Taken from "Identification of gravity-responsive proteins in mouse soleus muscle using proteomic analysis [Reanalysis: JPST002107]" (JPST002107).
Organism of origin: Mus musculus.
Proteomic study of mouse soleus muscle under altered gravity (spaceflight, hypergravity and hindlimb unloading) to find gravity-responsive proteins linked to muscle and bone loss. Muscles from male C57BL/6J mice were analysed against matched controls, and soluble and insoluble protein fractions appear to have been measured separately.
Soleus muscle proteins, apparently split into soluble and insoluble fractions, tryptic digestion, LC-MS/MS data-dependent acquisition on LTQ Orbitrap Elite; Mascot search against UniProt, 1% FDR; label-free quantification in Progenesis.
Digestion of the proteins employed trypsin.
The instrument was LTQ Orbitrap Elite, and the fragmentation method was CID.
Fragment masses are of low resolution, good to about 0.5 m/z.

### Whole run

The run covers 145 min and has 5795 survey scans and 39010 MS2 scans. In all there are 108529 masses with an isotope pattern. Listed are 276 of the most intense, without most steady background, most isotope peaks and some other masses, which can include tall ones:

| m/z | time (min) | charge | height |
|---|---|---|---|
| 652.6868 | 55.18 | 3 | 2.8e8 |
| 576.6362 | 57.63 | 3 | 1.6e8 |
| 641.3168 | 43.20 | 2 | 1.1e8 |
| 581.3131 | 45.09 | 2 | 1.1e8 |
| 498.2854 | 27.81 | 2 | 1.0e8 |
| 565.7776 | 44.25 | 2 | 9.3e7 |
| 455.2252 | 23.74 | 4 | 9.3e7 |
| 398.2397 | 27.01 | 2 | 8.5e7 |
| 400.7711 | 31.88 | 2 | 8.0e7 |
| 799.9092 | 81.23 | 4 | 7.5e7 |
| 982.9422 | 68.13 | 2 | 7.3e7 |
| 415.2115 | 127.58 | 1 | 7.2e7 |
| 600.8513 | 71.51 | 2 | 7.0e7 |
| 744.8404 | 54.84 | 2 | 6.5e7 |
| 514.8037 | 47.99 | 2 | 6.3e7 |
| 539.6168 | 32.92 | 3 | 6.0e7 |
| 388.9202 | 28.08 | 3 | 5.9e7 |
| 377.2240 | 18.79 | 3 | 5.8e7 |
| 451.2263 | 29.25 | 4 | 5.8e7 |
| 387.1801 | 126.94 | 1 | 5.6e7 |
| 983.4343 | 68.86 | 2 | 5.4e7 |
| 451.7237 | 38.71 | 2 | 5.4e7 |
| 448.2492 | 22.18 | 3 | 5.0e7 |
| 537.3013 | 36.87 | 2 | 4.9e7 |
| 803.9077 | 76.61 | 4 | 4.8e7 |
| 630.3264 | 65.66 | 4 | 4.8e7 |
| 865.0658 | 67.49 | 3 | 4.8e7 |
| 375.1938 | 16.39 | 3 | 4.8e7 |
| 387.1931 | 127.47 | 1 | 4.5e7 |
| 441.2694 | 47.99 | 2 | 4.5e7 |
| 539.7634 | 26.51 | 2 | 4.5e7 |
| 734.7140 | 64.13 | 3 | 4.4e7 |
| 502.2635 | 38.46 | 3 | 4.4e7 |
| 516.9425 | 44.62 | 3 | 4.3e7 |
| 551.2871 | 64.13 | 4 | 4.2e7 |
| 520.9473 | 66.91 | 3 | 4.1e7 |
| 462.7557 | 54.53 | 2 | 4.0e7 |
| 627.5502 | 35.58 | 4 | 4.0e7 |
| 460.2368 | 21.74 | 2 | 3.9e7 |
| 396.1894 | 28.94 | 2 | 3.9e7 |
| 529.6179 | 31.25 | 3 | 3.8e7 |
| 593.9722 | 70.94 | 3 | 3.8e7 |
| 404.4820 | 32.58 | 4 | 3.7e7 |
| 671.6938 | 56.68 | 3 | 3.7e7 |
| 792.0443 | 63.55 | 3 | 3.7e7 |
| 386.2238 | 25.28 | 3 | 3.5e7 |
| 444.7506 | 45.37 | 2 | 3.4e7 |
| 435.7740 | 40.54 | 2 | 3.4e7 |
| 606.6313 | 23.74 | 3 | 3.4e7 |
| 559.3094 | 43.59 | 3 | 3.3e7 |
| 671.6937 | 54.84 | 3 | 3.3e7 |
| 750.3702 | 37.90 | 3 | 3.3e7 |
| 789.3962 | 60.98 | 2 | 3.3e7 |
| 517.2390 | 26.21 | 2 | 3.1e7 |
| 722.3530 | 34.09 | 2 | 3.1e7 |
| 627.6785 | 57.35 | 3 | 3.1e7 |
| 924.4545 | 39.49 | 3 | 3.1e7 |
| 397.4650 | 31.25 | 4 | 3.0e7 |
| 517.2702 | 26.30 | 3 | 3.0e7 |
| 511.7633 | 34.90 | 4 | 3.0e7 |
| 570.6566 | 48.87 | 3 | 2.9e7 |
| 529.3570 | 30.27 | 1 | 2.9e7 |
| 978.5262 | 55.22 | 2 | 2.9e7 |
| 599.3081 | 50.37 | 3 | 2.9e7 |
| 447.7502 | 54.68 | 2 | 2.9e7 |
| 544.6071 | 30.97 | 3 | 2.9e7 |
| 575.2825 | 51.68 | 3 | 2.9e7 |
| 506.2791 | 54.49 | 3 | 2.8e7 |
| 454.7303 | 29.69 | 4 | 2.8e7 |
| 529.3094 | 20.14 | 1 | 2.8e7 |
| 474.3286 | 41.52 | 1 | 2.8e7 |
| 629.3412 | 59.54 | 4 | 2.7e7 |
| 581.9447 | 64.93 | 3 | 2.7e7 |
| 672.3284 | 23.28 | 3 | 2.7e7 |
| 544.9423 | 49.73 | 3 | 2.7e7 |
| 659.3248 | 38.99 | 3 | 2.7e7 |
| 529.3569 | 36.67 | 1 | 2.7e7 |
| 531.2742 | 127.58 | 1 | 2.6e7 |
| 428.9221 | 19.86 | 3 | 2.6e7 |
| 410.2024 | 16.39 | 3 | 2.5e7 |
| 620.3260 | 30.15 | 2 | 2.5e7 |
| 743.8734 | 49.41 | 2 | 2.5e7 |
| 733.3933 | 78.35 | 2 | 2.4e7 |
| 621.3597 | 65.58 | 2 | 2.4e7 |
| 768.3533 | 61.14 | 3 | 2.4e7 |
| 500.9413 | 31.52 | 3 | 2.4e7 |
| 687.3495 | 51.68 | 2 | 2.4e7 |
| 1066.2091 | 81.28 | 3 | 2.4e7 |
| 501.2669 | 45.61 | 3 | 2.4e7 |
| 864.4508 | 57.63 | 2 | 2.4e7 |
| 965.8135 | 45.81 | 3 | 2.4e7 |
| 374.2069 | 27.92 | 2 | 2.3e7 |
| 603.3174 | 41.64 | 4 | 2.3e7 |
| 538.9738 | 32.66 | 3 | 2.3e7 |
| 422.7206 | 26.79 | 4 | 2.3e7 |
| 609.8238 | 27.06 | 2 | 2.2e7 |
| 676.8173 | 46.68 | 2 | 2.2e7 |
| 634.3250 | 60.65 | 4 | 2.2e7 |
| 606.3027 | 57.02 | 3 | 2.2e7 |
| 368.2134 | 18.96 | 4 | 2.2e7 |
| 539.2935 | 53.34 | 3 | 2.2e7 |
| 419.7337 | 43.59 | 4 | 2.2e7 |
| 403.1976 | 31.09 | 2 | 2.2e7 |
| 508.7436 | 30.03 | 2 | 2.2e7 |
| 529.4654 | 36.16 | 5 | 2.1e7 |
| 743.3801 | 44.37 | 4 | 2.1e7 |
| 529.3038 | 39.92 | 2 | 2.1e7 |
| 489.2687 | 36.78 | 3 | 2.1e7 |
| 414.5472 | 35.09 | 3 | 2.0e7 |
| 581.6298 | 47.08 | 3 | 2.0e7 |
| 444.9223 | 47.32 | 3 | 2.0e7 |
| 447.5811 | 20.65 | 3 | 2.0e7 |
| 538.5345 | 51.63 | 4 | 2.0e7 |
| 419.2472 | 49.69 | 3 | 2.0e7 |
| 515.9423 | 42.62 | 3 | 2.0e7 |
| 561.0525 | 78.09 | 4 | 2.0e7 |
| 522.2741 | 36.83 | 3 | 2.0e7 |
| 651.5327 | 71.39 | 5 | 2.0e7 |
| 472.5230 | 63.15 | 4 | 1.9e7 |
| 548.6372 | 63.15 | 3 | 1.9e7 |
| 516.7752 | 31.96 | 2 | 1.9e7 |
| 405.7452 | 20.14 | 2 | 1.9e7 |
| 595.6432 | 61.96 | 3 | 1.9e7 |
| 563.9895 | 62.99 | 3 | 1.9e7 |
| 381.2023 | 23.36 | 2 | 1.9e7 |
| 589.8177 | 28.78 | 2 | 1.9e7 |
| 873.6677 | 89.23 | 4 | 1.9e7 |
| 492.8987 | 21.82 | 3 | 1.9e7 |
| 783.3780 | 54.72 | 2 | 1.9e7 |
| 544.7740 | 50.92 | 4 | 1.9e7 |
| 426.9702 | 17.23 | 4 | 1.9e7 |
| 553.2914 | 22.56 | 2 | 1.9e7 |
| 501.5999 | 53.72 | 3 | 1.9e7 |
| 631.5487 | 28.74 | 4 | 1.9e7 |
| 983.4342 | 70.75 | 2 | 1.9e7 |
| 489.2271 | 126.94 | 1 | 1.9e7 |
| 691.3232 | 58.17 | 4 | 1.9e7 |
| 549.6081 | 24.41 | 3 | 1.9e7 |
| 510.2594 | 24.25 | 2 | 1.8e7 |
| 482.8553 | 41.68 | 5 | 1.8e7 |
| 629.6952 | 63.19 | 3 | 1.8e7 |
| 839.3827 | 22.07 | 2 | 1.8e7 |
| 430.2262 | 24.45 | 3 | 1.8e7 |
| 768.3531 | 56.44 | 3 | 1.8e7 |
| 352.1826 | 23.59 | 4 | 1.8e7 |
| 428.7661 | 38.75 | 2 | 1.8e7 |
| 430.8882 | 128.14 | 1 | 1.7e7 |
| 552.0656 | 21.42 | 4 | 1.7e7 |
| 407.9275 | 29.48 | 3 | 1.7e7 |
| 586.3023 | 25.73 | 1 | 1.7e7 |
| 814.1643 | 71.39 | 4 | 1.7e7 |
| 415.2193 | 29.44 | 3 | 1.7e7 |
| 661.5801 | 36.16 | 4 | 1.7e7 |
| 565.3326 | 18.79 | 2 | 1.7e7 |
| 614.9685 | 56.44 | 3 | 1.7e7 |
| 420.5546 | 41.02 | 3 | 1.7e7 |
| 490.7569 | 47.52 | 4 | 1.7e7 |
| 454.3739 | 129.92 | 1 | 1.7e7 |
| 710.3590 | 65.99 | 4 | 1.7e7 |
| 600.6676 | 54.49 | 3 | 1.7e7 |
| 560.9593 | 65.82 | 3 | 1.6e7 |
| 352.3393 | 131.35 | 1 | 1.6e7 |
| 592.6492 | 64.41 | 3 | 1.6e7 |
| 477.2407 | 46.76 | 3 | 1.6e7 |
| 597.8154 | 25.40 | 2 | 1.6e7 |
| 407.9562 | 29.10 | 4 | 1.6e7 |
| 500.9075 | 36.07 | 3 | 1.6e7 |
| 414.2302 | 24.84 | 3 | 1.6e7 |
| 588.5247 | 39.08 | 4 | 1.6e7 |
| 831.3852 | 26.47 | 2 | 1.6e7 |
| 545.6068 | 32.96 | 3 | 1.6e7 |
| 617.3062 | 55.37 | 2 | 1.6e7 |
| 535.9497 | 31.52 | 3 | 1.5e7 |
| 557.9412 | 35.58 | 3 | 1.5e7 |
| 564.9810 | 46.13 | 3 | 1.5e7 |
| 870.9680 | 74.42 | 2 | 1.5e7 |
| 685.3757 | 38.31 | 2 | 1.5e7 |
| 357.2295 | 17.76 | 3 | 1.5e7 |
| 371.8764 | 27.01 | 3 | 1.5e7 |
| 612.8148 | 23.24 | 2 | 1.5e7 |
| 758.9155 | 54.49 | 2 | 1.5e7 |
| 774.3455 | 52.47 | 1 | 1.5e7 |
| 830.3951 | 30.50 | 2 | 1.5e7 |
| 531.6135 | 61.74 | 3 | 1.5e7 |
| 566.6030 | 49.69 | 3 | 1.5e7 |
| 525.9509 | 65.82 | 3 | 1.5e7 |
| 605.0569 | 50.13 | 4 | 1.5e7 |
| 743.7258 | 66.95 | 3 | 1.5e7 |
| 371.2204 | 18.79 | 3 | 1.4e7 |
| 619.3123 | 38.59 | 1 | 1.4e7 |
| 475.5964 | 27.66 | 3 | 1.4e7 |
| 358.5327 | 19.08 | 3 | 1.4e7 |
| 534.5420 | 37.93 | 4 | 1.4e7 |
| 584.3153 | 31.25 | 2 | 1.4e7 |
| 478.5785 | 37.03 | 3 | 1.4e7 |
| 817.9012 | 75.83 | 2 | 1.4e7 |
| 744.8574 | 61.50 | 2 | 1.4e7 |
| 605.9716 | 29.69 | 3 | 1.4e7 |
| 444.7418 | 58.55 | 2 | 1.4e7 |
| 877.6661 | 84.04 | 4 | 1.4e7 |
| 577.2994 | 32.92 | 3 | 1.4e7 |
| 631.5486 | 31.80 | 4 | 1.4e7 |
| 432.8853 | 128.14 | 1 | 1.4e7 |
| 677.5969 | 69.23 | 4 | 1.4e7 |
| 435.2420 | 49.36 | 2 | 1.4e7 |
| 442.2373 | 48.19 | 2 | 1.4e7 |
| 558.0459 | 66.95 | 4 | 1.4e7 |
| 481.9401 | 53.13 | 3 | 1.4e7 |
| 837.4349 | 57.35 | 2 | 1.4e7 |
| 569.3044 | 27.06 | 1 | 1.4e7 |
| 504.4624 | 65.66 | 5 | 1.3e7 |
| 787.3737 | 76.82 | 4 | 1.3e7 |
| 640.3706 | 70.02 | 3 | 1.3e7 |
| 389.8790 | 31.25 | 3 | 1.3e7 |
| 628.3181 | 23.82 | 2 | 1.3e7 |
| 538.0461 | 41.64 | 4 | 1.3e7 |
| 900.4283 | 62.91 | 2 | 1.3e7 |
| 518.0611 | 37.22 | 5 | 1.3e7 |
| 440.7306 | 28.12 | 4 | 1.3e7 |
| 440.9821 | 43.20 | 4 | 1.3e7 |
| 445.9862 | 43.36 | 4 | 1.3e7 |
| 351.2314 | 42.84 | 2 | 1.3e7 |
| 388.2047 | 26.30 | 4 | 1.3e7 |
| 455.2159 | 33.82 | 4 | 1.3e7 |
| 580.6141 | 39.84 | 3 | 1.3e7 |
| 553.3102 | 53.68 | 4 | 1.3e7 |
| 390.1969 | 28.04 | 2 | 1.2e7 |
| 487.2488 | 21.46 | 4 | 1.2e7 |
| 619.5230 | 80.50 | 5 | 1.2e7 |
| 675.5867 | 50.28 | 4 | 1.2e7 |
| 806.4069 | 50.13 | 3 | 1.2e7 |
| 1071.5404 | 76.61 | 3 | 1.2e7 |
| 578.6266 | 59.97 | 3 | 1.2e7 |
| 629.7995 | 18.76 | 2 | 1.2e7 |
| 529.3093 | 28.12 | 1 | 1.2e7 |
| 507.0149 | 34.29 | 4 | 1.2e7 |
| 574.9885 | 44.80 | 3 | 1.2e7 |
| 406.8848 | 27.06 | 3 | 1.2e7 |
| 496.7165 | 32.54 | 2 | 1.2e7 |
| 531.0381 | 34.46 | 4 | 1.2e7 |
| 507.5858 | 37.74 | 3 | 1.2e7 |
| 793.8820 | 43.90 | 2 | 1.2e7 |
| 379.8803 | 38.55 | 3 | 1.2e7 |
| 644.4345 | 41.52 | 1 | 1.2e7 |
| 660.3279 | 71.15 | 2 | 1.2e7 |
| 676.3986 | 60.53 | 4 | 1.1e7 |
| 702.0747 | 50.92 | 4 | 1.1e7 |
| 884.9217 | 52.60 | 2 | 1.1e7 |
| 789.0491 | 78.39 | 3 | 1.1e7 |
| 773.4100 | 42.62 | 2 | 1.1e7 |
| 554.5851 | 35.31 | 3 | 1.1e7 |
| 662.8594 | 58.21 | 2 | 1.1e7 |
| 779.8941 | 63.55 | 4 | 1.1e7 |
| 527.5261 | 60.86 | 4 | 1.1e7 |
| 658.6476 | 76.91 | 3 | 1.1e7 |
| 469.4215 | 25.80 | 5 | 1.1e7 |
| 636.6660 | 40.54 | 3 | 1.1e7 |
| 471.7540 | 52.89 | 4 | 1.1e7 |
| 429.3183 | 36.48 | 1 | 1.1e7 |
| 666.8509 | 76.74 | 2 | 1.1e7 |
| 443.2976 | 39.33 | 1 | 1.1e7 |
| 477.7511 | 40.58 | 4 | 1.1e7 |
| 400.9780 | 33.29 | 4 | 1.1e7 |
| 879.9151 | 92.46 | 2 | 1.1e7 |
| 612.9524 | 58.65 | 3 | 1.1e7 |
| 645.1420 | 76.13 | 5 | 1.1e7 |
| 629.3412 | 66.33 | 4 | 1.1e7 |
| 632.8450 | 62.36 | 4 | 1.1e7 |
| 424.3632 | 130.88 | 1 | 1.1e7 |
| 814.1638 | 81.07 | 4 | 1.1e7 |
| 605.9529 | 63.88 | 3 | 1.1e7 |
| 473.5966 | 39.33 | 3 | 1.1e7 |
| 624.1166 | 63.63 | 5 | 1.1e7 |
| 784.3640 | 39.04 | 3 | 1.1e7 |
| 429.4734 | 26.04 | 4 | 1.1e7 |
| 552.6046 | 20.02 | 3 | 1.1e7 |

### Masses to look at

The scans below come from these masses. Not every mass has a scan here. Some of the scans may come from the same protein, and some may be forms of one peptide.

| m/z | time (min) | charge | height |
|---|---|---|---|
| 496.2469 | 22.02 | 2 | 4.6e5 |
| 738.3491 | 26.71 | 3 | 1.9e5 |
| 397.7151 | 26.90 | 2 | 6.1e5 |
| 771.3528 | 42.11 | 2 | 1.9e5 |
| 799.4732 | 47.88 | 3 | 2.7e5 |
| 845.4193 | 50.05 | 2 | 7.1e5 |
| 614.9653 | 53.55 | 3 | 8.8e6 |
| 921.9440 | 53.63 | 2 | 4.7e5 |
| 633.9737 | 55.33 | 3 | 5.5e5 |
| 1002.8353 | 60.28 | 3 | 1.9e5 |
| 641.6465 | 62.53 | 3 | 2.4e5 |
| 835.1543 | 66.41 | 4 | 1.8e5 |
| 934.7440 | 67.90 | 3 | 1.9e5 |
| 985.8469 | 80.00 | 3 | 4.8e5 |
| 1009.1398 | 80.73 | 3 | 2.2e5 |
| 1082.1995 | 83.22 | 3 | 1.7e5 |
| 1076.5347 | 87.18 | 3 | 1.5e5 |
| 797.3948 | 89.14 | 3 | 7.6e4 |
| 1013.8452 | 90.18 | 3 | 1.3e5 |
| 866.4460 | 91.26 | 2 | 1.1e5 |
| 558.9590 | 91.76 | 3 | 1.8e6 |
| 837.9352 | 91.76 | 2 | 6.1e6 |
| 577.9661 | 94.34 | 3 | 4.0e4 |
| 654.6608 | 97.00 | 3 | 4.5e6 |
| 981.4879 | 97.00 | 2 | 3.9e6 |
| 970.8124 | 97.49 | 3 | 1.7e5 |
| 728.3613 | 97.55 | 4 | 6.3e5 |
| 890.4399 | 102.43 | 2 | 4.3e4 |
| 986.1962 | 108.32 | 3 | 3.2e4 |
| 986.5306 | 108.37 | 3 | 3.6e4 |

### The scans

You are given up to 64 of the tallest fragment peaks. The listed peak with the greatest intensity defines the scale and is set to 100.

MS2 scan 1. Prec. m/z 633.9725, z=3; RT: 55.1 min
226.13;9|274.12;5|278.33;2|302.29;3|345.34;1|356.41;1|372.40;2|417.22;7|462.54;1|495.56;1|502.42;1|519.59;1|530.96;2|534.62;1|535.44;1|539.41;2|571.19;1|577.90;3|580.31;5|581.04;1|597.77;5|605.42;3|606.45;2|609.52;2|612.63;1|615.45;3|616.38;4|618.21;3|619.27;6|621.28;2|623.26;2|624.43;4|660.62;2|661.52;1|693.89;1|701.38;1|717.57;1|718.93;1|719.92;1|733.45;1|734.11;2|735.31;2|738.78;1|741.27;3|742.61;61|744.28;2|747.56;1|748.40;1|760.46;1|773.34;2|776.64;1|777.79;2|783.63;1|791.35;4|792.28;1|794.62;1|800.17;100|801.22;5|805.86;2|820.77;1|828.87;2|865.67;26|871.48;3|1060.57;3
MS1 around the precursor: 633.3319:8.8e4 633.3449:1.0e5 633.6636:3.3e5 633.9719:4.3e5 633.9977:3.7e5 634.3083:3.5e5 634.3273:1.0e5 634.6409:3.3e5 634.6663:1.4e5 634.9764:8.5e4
Marked peaks: 274.12 is a2 | 302.29 is b2 | 417.22 is b3 | 580.31 is y10++ | 605.42 is y5-H2O | 741.27 is b6 | 742.61 is y13++ | 800.17 is y14++ | 865.67 is y15++ | 871.48 is y7-H2O | 1060.57 is y9
Rank 1: [+57.0215]-IMDPNIVGNEHYDVAR
Estimated confidence: 0.85
Close rivals: something unlisted (prob. 0.15)
From: ATP synthase F(1) complex catalytic subunit beta, mitochondrial (Atp5f1b, P56480)

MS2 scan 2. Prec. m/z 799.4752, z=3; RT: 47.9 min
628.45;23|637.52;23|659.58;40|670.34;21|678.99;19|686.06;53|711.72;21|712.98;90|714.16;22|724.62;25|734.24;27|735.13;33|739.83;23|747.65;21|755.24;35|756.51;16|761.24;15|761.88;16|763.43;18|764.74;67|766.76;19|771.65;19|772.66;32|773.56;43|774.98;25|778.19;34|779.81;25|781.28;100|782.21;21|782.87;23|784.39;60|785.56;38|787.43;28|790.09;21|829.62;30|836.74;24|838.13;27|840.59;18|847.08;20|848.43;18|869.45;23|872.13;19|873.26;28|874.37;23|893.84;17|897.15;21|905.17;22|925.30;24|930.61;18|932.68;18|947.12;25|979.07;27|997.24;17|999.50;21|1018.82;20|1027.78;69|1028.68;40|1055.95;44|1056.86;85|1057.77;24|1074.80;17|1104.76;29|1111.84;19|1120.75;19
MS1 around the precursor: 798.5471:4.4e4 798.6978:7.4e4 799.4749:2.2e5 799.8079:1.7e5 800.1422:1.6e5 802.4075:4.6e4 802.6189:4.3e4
Marked peaks: no ion series assigned
Rank 1: no confident match

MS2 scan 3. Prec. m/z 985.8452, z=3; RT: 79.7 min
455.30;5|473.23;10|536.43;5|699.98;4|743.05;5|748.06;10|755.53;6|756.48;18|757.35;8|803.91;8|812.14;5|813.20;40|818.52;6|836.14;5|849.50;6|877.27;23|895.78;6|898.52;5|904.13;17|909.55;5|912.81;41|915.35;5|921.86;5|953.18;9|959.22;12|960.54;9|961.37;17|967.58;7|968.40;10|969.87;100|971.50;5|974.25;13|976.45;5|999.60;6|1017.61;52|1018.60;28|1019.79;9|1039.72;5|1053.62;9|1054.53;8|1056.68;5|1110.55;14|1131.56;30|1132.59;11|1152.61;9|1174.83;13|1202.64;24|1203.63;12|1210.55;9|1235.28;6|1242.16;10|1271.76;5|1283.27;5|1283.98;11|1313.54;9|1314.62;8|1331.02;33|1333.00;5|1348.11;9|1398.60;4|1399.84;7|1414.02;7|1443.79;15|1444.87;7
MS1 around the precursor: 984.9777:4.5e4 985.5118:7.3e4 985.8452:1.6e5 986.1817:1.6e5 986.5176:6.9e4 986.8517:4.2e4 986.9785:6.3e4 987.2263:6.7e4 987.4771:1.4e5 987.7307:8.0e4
Marked peaks: 455.30 is b4-H2O | 473.23 is b4 | 536.43 is y5 | 699.98 is b13++ | 755.53 is b7 | 756.48 is b14++ | 803.91 is b15-H2O++ | 813.20 is b15++ | 849.50 is y8 | 877.27 is b16++ | 904.13 is b17-H2O++ | 912.81 is b17++ | 969.87 is b18++ | 999.60 is y10-H2O | 1017.61 is y10 | 1110.55 is b21++ | 1131.56 is y11 | 1132.59 is y11 13C | 1202.64 is y12 | 1203.63 is y12 13C | 1210.55 is b23++ | 1242.16 is y24++ | 1398.60 is b13
Rank 1: KDQTPGKGTLEDQIIQ[+0.9840]ANPALEAFGNAK
Estimated confidence: 0.35
Close rivals: KDQTPGKGTLEDQ[+0.9840]IIQANPALEAFGNAK (prob. 0.25); KDQTPGKGTLEDQIIQAN[+0.9840]PALEAFGNAK (prob. 0.10); KDQTPGKGTLEDQIIQANPALEAFGNAK selected as M+1 (prob. 0.05); something unlisted (prob. 0.25)
From: Myosin-7 (Myh7, Q91Z83), if the peptide is right

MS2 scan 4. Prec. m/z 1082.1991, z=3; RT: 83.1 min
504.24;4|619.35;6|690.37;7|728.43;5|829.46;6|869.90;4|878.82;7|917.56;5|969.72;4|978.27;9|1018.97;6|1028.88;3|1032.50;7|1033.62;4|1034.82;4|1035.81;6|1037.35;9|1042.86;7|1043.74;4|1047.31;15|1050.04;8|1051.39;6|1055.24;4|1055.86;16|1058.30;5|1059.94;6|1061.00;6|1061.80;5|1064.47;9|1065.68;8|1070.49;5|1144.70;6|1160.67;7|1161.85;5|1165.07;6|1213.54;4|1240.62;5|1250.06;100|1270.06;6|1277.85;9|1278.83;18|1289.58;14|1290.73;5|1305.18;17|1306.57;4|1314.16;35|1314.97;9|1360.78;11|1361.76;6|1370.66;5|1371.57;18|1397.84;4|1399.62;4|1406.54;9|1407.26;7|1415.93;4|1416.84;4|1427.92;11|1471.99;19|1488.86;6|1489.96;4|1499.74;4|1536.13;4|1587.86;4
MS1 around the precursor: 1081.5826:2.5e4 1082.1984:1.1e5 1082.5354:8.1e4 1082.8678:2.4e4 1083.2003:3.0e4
Marked peaks: 504.24 is y4 | 619.35 is y5 | 690.37 is y6 | 978.27 is b17++ | 1032.50 is y9 | 1035.81 is y18++ | 1160.67 is y10 | 1161.85 is y10 13C | 1277.85 is b22++ | 1278.83 is y22++ | 1289.58 is y11 | 1290.73 is y11 13C | 1360.78 is y12 | 1370.66 is b24++ | 1406.54 is b25++ | 1587.86 is y14
Rank 1: M[+15.9949]VSLLQEKNDLQLQVQAEQDNLADAEER selected as M+1
Estimated confidence: 0.35
Close rivals: M[+15.9949]VSLLQEKN[+0.9840]DLQLQVQAEQDNLADAEER (prob. 0.20); M[+15.9949]VSLLQEKNDLQ[+0.9840]LQVQAEQDNLADAEER (prob. 0.10); M[+15.9949]VSLLQEKNDLQLQ[+0.9840]VQAEQDNLADAEER (prob. 0.10); something unlisted (prob. 0.25)
From: Myosin-7 (Myh7, Q91Z83), if the peptide is right

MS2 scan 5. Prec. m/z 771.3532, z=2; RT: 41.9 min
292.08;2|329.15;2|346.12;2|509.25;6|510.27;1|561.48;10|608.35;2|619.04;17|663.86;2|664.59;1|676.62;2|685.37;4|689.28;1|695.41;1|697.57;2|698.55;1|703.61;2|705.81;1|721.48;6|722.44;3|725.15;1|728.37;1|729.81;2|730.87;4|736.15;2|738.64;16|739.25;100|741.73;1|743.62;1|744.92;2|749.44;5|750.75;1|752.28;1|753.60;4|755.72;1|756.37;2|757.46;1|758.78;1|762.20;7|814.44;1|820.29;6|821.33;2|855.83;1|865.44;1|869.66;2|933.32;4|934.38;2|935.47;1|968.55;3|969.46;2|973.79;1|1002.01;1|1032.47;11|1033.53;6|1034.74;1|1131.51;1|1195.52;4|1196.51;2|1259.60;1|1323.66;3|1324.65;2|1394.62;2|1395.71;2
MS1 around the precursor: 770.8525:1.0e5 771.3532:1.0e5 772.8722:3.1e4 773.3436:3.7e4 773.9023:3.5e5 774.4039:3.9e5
Marked peaks: 509.25 is y4 | 510.27 is y4 13C | 561.48 is y9++ | 619.04 is y10++ | 676.62 is y11++ | 721.48 is y6 | 722.44 is y6 13C
Rank 1: [+43.0058]-M[+15.9949]DDREDLVYQAK
Estimated confidence: 0.75
Close rivals: something unlisted (prob. 0.25)
From: 14-3-3 protein epsilon (Ywhae, P62259), if the peptide is right

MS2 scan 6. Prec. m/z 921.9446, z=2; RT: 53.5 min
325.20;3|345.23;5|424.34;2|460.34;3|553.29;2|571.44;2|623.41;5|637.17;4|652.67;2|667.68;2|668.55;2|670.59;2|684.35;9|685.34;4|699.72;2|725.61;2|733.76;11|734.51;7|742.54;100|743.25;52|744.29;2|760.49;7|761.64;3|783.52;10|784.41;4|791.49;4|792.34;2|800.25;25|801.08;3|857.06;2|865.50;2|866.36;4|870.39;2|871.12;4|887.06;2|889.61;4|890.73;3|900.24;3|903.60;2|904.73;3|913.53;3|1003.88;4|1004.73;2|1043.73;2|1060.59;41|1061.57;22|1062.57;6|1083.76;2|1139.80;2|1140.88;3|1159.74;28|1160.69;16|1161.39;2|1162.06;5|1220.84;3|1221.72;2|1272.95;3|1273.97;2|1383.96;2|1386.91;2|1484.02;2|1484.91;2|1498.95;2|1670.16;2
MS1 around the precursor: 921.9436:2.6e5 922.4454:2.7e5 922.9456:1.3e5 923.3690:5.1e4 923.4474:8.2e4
Against scan 1, the neutral mass is about 57.02 Da lighter. Recurring here: that scan's y9, y13++ and y14++. Shifted by that mass: scan 1's b6 to 684.35.
Marked peaks: 345.23 is y3 | 460.34 is y4 | 571.44 is b5 | 623.41 is y5 | 637.17 is y11++ | 684.35 is b6 | 685.34 is b6 13C | 733.76 is y13-H2O++ | 742.54 is y13++ | 760.49 is y6 | 761.64 is y6 13C | 783.52 is b7 | 784.41 is b7 13C | 800.25 is y14++ | 889.61 is y7 | 890.73 is y7 13C | 1060.59 is y9 | 1061.57 is y9 13C | 1159.74 is y10 | 1160.69 is y10 13C | 1220.84 is b11 | 1221.72 is b11 13C | 1383.96 is b12
Rank 1: IMDPNIVGNEHYDVAR
Estimated confidence: 0.99
From: ATP synthase F(1) complex catalytic subunit beta, mitochondrial (Atp5f1b, P56480)

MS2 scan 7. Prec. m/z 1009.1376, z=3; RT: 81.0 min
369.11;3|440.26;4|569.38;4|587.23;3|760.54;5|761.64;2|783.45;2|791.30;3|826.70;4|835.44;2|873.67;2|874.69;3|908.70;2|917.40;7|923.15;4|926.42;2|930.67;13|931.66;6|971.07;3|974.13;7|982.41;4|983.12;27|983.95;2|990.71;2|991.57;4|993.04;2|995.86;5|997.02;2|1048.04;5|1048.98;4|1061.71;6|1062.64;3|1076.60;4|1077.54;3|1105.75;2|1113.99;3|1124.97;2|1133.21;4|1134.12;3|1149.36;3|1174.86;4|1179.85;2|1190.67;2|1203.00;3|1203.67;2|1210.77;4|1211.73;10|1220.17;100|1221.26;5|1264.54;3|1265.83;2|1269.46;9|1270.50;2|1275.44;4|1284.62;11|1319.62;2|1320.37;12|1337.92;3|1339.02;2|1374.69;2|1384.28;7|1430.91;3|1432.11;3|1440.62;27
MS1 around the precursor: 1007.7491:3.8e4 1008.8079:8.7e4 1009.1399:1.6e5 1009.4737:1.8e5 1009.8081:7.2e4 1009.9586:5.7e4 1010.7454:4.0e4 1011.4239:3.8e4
Marked peaks: no ion series assigned
Rank 1: no reliable match

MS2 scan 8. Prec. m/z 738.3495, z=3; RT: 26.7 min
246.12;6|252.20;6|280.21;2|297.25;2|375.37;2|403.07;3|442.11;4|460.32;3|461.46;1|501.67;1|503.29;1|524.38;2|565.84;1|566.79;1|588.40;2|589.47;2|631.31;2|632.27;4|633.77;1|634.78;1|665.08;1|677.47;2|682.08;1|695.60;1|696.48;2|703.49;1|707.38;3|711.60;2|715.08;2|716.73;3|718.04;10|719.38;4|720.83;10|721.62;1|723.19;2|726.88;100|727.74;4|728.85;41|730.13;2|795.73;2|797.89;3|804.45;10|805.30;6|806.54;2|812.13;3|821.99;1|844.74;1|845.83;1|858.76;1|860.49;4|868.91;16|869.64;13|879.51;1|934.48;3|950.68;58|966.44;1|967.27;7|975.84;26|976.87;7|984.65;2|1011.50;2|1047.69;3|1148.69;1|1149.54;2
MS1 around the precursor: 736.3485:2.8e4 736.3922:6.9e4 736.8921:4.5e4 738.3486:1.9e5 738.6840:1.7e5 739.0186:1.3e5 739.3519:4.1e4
Marked peaks: 246.12 is y2 | 252.20 is y4++ | 375.37 is y3 | 460.32 is b3-NH3 | 461.46 is b3-NH3 13C | 524.38 is y9++ | 631.31 is y5 | 632.27 is y11++ | 718.04 is y6 or b5-NH3 | 804.45 is y14++ | 868.91 is y15++ | 934.48 is y8 | 950.68 is y16++ | 975.84 is b16-H2O++ or b16-NH3++ | 984.65 is b16++ | 1047.69 is y9
Rank 1: [+57.0215]-QKYEESQSELESSQKEAR
Estimated confidence: 0.55
Close rivals: QK[+57.0215]YEESQSELESSQKEAR (prob. 0.20); something unlisted (prob. 0.25)
These differ only in where the modification sits.
From: Myosin-7 (Myh7, Q91Z83) (or a close relative), if the peptide is right

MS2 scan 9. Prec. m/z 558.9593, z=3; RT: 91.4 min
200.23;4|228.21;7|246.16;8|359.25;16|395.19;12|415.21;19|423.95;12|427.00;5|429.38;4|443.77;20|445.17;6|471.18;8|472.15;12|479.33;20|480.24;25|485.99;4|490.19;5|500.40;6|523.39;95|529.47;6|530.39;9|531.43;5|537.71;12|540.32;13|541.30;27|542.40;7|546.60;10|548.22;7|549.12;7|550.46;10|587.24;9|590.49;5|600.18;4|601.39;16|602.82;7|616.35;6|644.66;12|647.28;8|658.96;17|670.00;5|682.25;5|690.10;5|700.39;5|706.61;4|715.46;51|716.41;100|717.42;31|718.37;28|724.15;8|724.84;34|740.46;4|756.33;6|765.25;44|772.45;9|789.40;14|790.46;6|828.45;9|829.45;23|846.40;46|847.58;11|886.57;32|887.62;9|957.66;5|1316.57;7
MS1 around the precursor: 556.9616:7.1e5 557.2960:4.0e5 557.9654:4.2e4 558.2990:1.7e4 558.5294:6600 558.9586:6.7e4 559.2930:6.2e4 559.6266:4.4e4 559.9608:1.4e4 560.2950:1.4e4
Marked peaks: 200.23 is a2 | 246.16 is y2 | 359.25 is y3 | 395.19 is b7++ | 423.95 is b8++ | 443.77 is y8++ | 471.18 is b9-H2O++ | 479.33 is y9++ | 480.24 is b9++ | 537.71 is b10++ | 587.24 is b5 | 601.39 is y5 | 658.96 is b12++ | 700.39 is b6-H2O | 715.46 is b13++ | 716.41 is y6 | 717.42 is y6 13C | 724.84 is y13++ | 765.25 is b14++ | 789.40 is b7 | 790.46 is b7 13C | 829.45 is y7 | 846.40 is b8 | 847.58 is b8 13C | 886.57 is y8 | 887.62 is y8 13C | 957.66 is y9 | 1316.57 is b12
Rank 1: NLTEEMAGLDEIIVK
Estimated confidence: 0.99
From: Myosin-7 (Myh7, Q91Z83)

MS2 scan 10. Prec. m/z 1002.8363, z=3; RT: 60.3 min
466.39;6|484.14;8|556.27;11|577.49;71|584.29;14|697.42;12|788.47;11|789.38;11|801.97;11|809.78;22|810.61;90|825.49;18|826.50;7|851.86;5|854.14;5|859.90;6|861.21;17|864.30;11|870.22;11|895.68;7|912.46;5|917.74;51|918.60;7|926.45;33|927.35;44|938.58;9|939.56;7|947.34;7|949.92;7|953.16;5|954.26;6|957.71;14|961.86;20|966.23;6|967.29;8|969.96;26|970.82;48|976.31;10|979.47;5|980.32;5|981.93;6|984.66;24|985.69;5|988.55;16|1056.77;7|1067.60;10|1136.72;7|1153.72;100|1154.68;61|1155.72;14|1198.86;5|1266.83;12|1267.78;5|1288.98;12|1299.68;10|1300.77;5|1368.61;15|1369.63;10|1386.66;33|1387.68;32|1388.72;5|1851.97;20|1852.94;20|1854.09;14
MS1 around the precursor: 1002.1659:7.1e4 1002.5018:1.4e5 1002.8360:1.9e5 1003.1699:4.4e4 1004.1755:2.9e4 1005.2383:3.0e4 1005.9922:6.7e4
Marked peaks: 556.27 is b6 | 577.49 is y10++ | 584.29 is y4 | 697.42 is y5 | 825.49 is y7 | 826.50 is y7 13C | 926.45 is b17++ | 1067.60 is y18++ | 1136.72 is y10-NH3 | 1153.72 is y10 | 1154.68 is y10 13C | 1266.83 is y11 | 1267.78 is y11 13C
Rank 1: SRAALGQVSLFMYAQNLEAQAGLDYMR selected as M+3
Estimated confidence: 0.85
Close rivals: something unlisted (prob. 0.15)

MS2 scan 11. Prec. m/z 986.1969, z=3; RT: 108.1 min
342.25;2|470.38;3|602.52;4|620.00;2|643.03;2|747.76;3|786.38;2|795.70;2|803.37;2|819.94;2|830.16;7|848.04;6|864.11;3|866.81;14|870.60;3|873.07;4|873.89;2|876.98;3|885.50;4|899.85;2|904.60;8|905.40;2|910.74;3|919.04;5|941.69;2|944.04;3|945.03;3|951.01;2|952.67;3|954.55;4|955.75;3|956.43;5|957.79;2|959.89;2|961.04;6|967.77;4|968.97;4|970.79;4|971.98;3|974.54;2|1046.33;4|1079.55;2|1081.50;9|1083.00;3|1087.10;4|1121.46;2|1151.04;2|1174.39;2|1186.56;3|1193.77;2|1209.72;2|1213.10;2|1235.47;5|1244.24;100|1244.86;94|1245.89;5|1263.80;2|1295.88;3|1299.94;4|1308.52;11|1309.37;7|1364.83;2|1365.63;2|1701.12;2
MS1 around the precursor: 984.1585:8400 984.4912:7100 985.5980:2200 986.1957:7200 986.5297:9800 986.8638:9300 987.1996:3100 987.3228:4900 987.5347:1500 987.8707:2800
Marked peaks: 342.25 is b3 | 470.38 is b4 | 602.52 is y6 | 795.70 is b7 | 848.04 is y17++ | 866.81 is b8 or y26-H2O+++ | 1046.33 is y21++ | 1081.50 is y22++ | 1244.24 is y25++ | 1295.88 is y13 | 1308.52 is y26++ | 1364.83 is y27++
Rank 1: DLLQPEVAVALLEAQAGTGHIIDPATSAR
Estimated confidence: 0.90
From: Plectin (Plec, Q9QXS1)

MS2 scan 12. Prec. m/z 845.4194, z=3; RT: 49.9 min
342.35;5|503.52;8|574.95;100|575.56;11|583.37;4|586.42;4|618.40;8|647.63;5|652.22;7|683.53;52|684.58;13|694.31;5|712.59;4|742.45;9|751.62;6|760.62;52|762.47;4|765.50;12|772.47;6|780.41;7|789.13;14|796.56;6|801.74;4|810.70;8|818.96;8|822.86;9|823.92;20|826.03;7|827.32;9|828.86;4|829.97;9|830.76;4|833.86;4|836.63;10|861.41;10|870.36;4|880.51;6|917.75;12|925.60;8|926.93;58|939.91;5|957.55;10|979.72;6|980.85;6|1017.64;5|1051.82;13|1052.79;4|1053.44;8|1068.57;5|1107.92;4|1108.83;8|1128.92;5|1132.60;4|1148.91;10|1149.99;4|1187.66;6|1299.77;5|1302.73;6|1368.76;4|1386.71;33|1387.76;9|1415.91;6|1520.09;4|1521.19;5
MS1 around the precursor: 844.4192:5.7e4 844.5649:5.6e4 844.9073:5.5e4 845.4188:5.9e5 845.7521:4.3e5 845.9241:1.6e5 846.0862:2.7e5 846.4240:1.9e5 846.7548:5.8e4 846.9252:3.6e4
Marked peaks: 574.95 is y12++ | 586.42 is y6 | 618.40 is y13++ | 683.53 is y7 | 684.58 is y7 13C | 742.45 is b15++ | 796.56 is y8 | 917.75 is b19-H2O++ | 926.93 is b19++ | 1051.82 is y11 | 1052.79 is y11 13C | 1053.44 is y21++ | 1108.83 is b23++ | 1148.91 is y12 | 1149.99 is y12 13C | 1299.77 is b13 | 1368.76 is b14-H2O | 1386.71 is b14 | 1387.76 is b14 13C
Rank 1: EAGTAPAKEEDEASPPSALPPGLGSR
Estimated confidence: 0.90
From: MyBP-C slow (Mybpc1, G0YZM8)

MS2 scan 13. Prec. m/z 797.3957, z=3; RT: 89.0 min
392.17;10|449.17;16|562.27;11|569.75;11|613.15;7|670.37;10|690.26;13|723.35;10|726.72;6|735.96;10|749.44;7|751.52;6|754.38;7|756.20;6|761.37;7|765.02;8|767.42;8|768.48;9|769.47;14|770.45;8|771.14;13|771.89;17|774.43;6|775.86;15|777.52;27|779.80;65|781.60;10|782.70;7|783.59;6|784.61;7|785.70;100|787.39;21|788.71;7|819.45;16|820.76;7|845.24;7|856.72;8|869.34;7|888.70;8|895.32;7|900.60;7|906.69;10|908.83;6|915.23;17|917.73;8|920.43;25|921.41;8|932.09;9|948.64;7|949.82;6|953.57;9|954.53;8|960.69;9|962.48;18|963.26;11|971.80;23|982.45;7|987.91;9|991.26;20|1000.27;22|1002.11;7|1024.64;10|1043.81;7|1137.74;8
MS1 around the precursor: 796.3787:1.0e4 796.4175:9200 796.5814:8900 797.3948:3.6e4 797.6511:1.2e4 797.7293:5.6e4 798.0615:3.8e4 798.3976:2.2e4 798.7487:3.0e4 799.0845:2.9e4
Marked peaks: 392.17 is y4 | 449.17 is y5 | 562.27 is y6 | 670.37 is b11-H2O++ | 690.26 is y7 | 735.96 is b12++ | 767.42 is b6-NH3 | 777.52 is b13-H2O++ | 819.45 is y8 | 895.32 is b7-H2O | 920.43 is y9 | 921.41 is y9 13C | 962.48 is b16-H2O++ | 1000.27 is b17++
Rank 1: [+57.0215]-ENKNLQEEISDLTEQLGSTGK
Estimated confidence: 0.20
Close rivals: ENK[+57.0215]NLQEEISDLTEQLGSTGK (prob. 0.10); something unlisted (prob. 0.70)
These differ only in where the modification sits.
From: Myosin-7 (Myh7, Q91Z83), if the peptide is right

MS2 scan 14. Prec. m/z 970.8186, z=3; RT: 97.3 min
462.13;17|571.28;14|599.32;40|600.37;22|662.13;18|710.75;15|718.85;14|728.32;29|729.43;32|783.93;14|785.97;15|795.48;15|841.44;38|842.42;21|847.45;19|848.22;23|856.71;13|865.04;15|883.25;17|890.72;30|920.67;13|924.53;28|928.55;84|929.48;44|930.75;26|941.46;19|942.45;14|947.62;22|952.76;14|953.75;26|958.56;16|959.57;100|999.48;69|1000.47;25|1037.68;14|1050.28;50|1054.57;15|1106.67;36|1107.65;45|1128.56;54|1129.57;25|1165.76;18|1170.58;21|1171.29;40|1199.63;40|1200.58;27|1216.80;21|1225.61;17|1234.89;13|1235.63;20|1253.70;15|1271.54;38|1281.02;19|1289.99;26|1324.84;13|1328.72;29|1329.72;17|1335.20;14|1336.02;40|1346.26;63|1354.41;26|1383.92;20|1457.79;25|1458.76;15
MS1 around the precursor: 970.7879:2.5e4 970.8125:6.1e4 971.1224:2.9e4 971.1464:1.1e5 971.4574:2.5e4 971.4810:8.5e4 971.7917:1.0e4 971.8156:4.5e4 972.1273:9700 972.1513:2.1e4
Marked peaks: 462.13 is y4 | 571.28 is b5 | 599.32 is y5 | 728.32 is y6 | 729.43 is y13++ | 785.97 is y14++ | 795.48 is b7-NH3 | 841.44 is y7 | 842.42 is y7 13C | 847.45 is b15-H2O++ or y23+++ | 856.71 is b15++ | 865.04 is y16++ | 890.72 is y24+++ | 924.53 is b8-NH3 | 928.55 is y8 | 929.48 is y8 13C | 941.46 is b8 | 942.45 is b8 13C | 947.62 is b17-H2O++ | 999.48 is y9 | 1000.47 is y9 13C | 1050.28 is y19++ | 1054.57 is b9 | 1106.67 is y20++ | 1128.56 is y10 | 1129.57 is y10 13C | 1170.58 is y21++ | 1199.63 is y11 | 1200.58 is y11 13C | 1289.99 is b23++ | 1328.72 is y12 | 1329.72 is y12 13C | 1335.20 is y24++ | 1354.41 is b24++ | 1457.79 is y13 | 1458.76 is y13 13C
Rank 1: QLEAEKLELQSALEEAEASLEHEEGK
Estimated confidence: 0.90
From: Myosin-7 (Myh7, Q91Z83)

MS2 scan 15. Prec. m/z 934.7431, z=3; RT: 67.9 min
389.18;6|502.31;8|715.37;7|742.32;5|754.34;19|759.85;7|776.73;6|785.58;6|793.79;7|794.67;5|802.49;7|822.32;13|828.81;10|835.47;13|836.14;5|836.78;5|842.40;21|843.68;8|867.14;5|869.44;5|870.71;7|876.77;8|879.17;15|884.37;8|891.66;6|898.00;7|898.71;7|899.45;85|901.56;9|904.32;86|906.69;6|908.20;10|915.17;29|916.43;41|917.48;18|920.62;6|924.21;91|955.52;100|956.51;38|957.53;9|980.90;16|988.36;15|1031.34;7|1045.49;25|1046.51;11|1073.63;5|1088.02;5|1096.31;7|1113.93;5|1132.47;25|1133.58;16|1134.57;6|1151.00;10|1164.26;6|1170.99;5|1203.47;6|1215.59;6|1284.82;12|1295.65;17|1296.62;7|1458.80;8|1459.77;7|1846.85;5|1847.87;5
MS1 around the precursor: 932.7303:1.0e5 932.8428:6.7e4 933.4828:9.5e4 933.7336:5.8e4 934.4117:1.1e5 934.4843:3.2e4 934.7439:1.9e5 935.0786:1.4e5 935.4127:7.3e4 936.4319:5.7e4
Marked peaks: 502.31 is b4 | 754.34 is b12++ | 793.79 is y13++ | 835.47 is b13++ | 842.40 is b7 | 879.17 is b14++ | 884.37 is y7-NH3 | 901.56 is y7 | 915.17 is y15-H2O++ | 924.21 is y15++ | 955.52 is b8 | 956.51 is b8 13C | 980.90 is y16++ | 988.36 is y8 | 1045.49 is y9 | 1046.51 is y9 13C | 1073.63 is y17++ | 1132.47 is y10 | 1133.58 is y10 13C | 1151.00 is y19++ | 1215.59 is b10 | 1284.82 is b21++ | 1295.65 is y11 | 1296.62 is y11 13C | 1458.80 is y12 | 1459.77 is y12 13C | 1846.85 is y15 | 1847.87 is y15 13C
Rank 1: TREDGPWIPYQYYSGSC[+57.0215]ENTYSK selected as M+1
Estimated confidence: 0.55
Close rivals: TREDGPWIPYQ[+0.9840]YYSGSC[+57.0215]ENTYSK (prob. 0.30); something unlisted (prob. 0.15)
A deamidated peptide is hard to tell from a heavier isotope of the unmodified one.
From: Laminin subunit gamma-1 (Lamc1, P02468)

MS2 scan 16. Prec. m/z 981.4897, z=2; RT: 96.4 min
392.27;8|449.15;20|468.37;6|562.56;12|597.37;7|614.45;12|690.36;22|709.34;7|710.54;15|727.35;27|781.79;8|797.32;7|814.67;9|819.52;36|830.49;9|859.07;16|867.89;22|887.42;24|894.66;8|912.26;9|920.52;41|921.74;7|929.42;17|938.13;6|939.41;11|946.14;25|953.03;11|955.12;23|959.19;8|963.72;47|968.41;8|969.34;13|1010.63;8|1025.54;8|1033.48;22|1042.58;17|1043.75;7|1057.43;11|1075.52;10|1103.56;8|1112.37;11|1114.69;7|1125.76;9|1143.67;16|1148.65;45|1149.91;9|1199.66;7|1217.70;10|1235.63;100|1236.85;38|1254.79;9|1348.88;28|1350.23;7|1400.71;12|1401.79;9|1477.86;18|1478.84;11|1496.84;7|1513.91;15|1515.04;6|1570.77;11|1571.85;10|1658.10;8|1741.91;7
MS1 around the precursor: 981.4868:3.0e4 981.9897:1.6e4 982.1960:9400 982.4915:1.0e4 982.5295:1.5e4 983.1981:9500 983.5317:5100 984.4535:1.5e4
Marked peaks: 392.27 is y4 | 449.15 is y5 | 468.37 is b4-NH3 | 562.56 is y6 | 597.37 is b5-NH3 | 614.45 is b5 | 690.36 is y7 | 709.34 is b6-H2O | 710.54 is b6-NH3 | 727.35 is b6 | 797.32 is b7-NH3 | 814.67 is b7 | 819.52 is y8 | 859.07 is y16-H2O++ | 867.89 is y16++ | 920.52 is y9 | 929.42 is b8 | 1025.54 is b9-NH3 | 1033.48 is y10 | 1042.58 is b9 | 1043.75 is b9 13C | 1143.67 is b10 | 1148.65 is y11 | 1217.70 is y12-H2O | 1235.63 is y12 | 1254.79 is b11-H2O | 1348.88 is y13 | 1400.71 is b12 | 1401.79 is b12 13C | 1477.86 is y14 | 1478.84 is y14 13C | 1496.84 is b13-NH3 | 1513.91 is b13 | 1515.04 is b13 13C | 1570.77 is b14 | 1571.85 is b14 13C | 1658.10 is b15 | 1741.91 is b16-NH3
Rank 1: NLQEEISDLTEQLGSTGK
Estimated confidence: 0.99
From: Myosin-7 (Myh7, Q91Z83)

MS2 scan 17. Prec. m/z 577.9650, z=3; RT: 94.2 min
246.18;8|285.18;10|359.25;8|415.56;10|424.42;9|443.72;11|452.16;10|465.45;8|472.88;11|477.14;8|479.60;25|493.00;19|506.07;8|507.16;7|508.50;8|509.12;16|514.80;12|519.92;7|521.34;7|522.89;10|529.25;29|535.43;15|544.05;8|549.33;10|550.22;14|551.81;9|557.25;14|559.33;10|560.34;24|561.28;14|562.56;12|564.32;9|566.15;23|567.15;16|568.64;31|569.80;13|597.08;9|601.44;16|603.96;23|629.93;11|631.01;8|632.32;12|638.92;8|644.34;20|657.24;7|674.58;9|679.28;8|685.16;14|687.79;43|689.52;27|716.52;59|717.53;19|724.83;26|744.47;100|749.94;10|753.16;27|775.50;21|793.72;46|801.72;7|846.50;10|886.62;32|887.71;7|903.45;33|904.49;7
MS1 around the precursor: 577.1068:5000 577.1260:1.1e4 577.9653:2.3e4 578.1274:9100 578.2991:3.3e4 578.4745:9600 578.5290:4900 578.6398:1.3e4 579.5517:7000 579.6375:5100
Against scan 9, the neutral mass is about 57.02 Da heavier. The peaks in common include that scan's y2, y3, y5, y6, y8 and y9++. Moved by the same mass, divided by the ion's charge: scan 9's b5 to 644.34, b7 to 846.50, b8 to 903.45, b12++ to 687.79, b14++ to 793.72.
Marked peaks: 246.18 is y2 | 285.18 is b2 | 359.25 is y3 | 415.56 is y7++ | 479.60 is y9++ | 601.44 is y5 | 644.34 is b5 | 687.79 is b12++ | 716.52 is y6 | 717.53 is y6 13C | 775.50 is b6 | 793.72 is b14++ | 846.50 is b7 | 886.62 is y8 | 887.71 is y8 13C | 903.45 is b8 | 904.49 is b8 13C
Rank 1: [+57.0215]-NLTEEMAGLDEIIVK
Estimated confidence: 0.65
Close rivals: something unlisted (prob. 0.35)
From: Myosin-7 (Myh7, Q91Z83), if the peptide is right

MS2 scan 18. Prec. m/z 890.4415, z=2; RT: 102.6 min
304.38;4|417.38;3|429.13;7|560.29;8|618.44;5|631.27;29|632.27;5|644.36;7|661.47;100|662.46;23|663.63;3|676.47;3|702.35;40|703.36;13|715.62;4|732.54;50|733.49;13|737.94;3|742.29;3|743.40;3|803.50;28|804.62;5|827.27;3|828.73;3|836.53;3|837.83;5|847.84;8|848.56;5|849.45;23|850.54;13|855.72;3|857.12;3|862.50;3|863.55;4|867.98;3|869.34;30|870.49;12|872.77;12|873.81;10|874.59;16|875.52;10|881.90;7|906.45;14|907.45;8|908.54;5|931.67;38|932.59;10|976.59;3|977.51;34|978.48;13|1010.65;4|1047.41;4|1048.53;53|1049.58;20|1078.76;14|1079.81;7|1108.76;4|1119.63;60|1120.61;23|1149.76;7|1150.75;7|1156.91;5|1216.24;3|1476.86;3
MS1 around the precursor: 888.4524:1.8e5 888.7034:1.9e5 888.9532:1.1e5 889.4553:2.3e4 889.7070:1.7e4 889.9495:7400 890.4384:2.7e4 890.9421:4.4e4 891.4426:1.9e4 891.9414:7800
Marked peaks: no ion series assigned
Rank 1: no peptide assigned

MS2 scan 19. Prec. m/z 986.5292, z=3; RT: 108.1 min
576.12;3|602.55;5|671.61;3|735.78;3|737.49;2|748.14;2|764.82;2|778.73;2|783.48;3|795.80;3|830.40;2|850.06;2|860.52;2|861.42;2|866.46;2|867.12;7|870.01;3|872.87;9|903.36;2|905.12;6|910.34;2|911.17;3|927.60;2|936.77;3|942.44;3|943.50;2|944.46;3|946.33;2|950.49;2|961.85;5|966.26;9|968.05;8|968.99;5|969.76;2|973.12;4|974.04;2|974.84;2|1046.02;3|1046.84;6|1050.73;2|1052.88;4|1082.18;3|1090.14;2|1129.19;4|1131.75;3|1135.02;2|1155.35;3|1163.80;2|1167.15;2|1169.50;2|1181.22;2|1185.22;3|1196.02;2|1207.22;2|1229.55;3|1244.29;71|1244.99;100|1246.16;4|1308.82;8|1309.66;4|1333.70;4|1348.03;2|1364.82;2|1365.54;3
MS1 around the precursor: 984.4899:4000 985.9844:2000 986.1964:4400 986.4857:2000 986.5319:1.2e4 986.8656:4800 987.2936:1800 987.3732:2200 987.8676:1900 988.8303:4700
Marked peaks: 783.48 is y16++ | 830.40 is y8 | 872.87 is y26+++ | 1046.02 is y21++ | 1244.29 is y25++ | 1364.82 is y27++
Rank 1: DLLQPEVAVALLEAQAGTGHIIDPATSAR selected as M+1
Estimated confidence: 0.60
Close rivals: DLLQPEVAVALLEAQ[+0.9840]AGTGHIIDPATSAR (prob. 0.25); something unlisted (prob. 0.15)
A deamidated peptide is hard to tell from a heavier isotope of the unmodified one.
From: Plectin (Plec, Q9QXS1), if the peptide is right

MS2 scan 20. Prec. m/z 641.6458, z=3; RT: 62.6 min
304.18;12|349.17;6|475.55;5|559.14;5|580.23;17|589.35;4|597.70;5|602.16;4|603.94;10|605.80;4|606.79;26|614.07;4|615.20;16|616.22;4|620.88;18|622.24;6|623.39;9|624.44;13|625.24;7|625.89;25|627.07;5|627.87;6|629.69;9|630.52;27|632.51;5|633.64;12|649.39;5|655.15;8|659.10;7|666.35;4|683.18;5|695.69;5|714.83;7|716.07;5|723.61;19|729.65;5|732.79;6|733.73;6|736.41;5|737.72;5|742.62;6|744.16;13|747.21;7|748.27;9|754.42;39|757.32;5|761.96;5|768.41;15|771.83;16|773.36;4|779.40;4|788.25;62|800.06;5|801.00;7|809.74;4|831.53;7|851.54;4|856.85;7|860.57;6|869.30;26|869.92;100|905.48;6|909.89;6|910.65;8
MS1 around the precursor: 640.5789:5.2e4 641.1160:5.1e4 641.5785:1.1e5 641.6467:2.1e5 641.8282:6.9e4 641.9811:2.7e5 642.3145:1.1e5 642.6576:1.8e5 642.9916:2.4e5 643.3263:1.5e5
Marked peaks: 349.17 is b3 | 580.23 is y13+++ | 603.94 is y14+++ | 615.20 is y9++ | 723.61 is y11++ | 788.25 is y12++ | 869.92 is y13++
Rank 1: NAYEESLEHLETFK[+57.0215]R
Estimated confidence: 0.20
Close rivals: NAYEESLEH[+57.0215]LETFKR (prob. 0.20); NAYEESLE[+57.0215]HLETFKR (prob. 0.10); NAYEESLEHLE[+57.0215]TFKR (prob. 0.10); something unlisted (prob. 0.40)
These differ only in where the modification sits.
From: Myosin-7 (Myh7, Q91Z83) (or a close relative), if the peptide is right

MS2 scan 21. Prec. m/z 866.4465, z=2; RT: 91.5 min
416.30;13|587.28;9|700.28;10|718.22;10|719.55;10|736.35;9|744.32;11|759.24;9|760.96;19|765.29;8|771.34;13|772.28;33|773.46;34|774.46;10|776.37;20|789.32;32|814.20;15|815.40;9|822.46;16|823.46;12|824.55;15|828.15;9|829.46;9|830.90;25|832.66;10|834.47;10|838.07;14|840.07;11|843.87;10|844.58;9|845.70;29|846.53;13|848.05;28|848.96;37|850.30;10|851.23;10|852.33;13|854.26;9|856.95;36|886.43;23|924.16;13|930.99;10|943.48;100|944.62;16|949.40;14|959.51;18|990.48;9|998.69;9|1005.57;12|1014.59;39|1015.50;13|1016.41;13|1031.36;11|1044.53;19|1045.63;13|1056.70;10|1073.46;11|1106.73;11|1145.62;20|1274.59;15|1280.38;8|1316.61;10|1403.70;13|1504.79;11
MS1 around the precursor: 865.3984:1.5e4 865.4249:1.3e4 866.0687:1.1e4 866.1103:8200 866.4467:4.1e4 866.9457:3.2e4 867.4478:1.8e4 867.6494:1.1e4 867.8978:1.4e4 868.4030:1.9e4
Marked peaks: no ion series assigned
Rank 1: unknown

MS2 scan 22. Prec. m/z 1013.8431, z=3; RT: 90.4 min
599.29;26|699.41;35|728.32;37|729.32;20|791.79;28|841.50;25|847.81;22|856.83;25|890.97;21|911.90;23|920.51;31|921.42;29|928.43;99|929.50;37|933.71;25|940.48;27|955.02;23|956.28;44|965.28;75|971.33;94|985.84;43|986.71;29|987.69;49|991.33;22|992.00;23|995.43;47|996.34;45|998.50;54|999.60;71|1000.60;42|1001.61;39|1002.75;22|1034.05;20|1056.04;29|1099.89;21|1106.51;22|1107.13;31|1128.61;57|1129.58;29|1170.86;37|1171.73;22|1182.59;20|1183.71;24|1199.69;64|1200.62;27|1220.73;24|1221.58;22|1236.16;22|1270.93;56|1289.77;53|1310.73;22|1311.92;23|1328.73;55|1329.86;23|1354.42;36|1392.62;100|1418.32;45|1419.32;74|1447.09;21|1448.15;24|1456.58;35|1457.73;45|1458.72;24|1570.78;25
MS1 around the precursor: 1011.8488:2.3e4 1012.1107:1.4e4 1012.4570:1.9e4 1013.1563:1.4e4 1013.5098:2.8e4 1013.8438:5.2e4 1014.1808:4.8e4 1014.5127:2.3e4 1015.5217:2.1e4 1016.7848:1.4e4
Marked peaks: 599.29 is y5 | 699.41 is b6 | 728.32 is y6 | 791.79 is b14++ | 841.50 is y7 | 847.81 is y23+++ or b15-NH3++ | 920.51 is b16++ | 928.43 is y8 | 929.50 is y8 13C | 956.28 is b17++ | 985.84 is y18++ | 999.60 is y9 | 1000.60 is y9 13C | 1056.04 is b19++ | 1099.89 is b20++ | 1106.51 is y20++ | 1128.61 is y10 | 1129.58 is y10 13C | 1170.86 is y21++ | 1182.59 is y11-NH3 | 1199.69 is y11 | 1200.62 is y11 13C | 1220.73 is b22++ | 1270.93 is y23++ | 1310.73 is b11 or y12-H2O | 1328.73 is y12 | 1329.86 is y12 13C | 1418.32 is b25++ | 1447.09 is b26++ or y26-H2O++ | 1457.73 is y13 | 1458.72 is y13 13C | 1570.78 is y14
Rank 1: KQLEAEKLELQSALEEAEASLEHEEGK selected as M+1
Estimated confidence: 0.75
Close rivals: KQLEAEKLELQ[+0.9840]SALEEAEASLEHEEGK (prob. 0.10); something unlisted (prob. 0.15)
A deamidated peptide is hard to tell from a heavier isotope of the unmodified one.
From: Myosin-7 (Myh7, Q91Z83)

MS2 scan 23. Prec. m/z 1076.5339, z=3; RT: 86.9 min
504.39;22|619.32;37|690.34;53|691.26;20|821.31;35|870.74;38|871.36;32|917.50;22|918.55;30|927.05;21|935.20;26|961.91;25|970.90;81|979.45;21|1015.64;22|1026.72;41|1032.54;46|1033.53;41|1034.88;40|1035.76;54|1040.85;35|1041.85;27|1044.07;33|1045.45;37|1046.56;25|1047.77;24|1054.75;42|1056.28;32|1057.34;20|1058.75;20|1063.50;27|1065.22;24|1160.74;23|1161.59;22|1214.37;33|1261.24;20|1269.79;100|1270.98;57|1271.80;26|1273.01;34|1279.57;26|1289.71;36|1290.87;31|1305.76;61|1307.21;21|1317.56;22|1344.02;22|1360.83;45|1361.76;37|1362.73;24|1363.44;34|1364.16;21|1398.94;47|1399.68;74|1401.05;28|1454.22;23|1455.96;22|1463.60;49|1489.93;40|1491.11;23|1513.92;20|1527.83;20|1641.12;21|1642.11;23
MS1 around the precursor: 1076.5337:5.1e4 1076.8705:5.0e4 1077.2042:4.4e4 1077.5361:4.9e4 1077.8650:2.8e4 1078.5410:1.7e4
Marked peaks: 504.39 is y4 | 619.32 is y5 | 690.34 is y6 | 691.26 is y6 13C | 821.31 is b14++ | 870.74 is b15++ | 917.50 is y8 | 979.45 is y17++ | 1015.64 is a9 or y9-NH3 | 1032.54 is y9 | 1034.88 is b18++ | 1035.76 is y18++ | 1160.74 is y10 | 1214.37 is y21++ | 1269.79 is b22++ | 1289.71 is y11 | 1290.87 is y11 13C | 1360.83 is y12 | 1361.76 is y12 13C | 1399.68 is b12 or y24++ | 1455.96 is y25++ | 1641.12 is b14 | 1642.11 is b14 13C
Rank 1: MVSLLQEKNDLQLQVQAEQDNLADAEER
Estimated confidence: 0.99
From: Myosin-7 (Myh7, Q91Z83)

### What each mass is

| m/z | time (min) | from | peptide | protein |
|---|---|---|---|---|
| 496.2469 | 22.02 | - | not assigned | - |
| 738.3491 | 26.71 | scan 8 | [+57.0215]-QKYEESQSELESSQKEAR (uncertain) | Myh7 (or a close relative), if the peptide is right |
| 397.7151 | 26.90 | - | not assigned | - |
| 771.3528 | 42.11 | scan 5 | [+43.0058]-M[+15.9949]DDREDLVYQAK (uncertain) | Ywhae, if the peptide is right |
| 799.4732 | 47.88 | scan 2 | not assigned | - |
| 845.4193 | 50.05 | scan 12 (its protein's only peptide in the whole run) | EAGTAPAKEEDEASPPSALPPGLGSR | Mybpc1 (rests on one peptide) |
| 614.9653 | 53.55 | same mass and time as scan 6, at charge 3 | IMDPNIVGNEHYDVAR | Atp5f1b |
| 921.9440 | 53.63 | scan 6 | IMDPNIVGNEHYDVAR | Atp5f1b |
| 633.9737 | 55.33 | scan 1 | [+57.0215]-IMDPNIVGNEHYDVAR | Atp5f1b |
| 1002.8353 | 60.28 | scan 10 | SRAALGQVSLFMYAQNLEAQAGLDYMR selected as M+3 | - |
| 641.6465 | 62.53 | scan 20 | NAYEESLEHLETFK[+57.0215]R (only a guess) | Myh7 (or a close relative), if the peptide is right |
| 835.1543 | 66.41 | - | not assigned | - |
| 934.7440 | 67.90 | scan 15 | TREDGPWIPYQYYSGSC[+57.0215]ENTYSK selected as M+1 (uncertain) | Lamc1 |
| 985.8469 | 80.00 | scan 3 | KDQTPGKGTLEDQIIQ[+0.9840]ANPALEAFGNAK (only a guess) | Myh7, if the peptide is right |
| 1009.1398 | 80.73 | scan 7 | not assigned | - |
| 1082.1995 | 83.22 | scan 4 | M[+15.9949]VSLLQEKNDLQLQVQAEQDNLADAEER selected as M+1 (only a guess) | Myh7, if the peptide is right |
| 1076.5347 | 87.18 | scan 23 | MVSLLQEKNDLQLQVQAEQDNLADAEER | Myh7 |
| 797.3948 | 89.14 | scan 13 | [+57.0215]-ENKNLQEEISDLTEQLGSTGK (only a guess) | Myh7, if the peptide is right |
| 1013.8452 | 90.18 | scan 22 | KQLEAEKLELQSALEEAEASLEHEEGK selected as M+1 (uncertain) | Myh7 |
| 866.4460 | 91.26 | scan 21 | not assigned | - |
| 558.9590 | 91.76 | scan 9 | NLTEEMAGLDEIIVK | Myh7 |
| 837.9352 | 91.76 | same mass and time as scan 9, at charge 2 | NLTEEMAGLDEIIVK | Myh7 |
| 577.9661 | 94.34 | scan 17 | [+57.0215]-NLTEEMAGLDEIIVK (uncertain) | Myh7, if the peptide is right |
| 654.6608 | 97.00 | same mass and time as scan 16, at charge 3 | NLQEEISDLTEQLGSTGK | Myh7 |
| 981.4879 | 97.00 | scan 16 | NLQEEISDLTEQLGSTGK | Myh7 |
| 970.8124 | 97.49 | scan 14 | QLEAEKLELQSALEEAEASLEHEEGK | Myh7 |
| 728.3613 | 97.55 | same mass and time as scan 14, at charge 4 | QLEAEKLELQSALEEAEASLEHEEGK | Myh7 |
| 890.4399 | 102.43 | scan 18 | not assigned | - |
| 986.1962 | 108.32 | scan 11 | DLLQPEVAVALLEAQAGTGHIIDPATSAR | Plec |
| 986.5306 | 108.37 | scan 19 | DLLQPEVAVALLEAQAGTGHIIDPATSAR selected as M+1 (uncertain) | Plec, if the peptide is right |

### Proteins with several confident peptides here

- Scans 9, 14, 16, 22 and 23: 5 peptides of Myosin-7 (Myh7, Q91Z83). These scans cover residues 877-904, 977-991, 1504-1521 and 1531-1557 of its 1935 residues. Scans 3, 4, 8, 13, 17 and 20 may belong here too.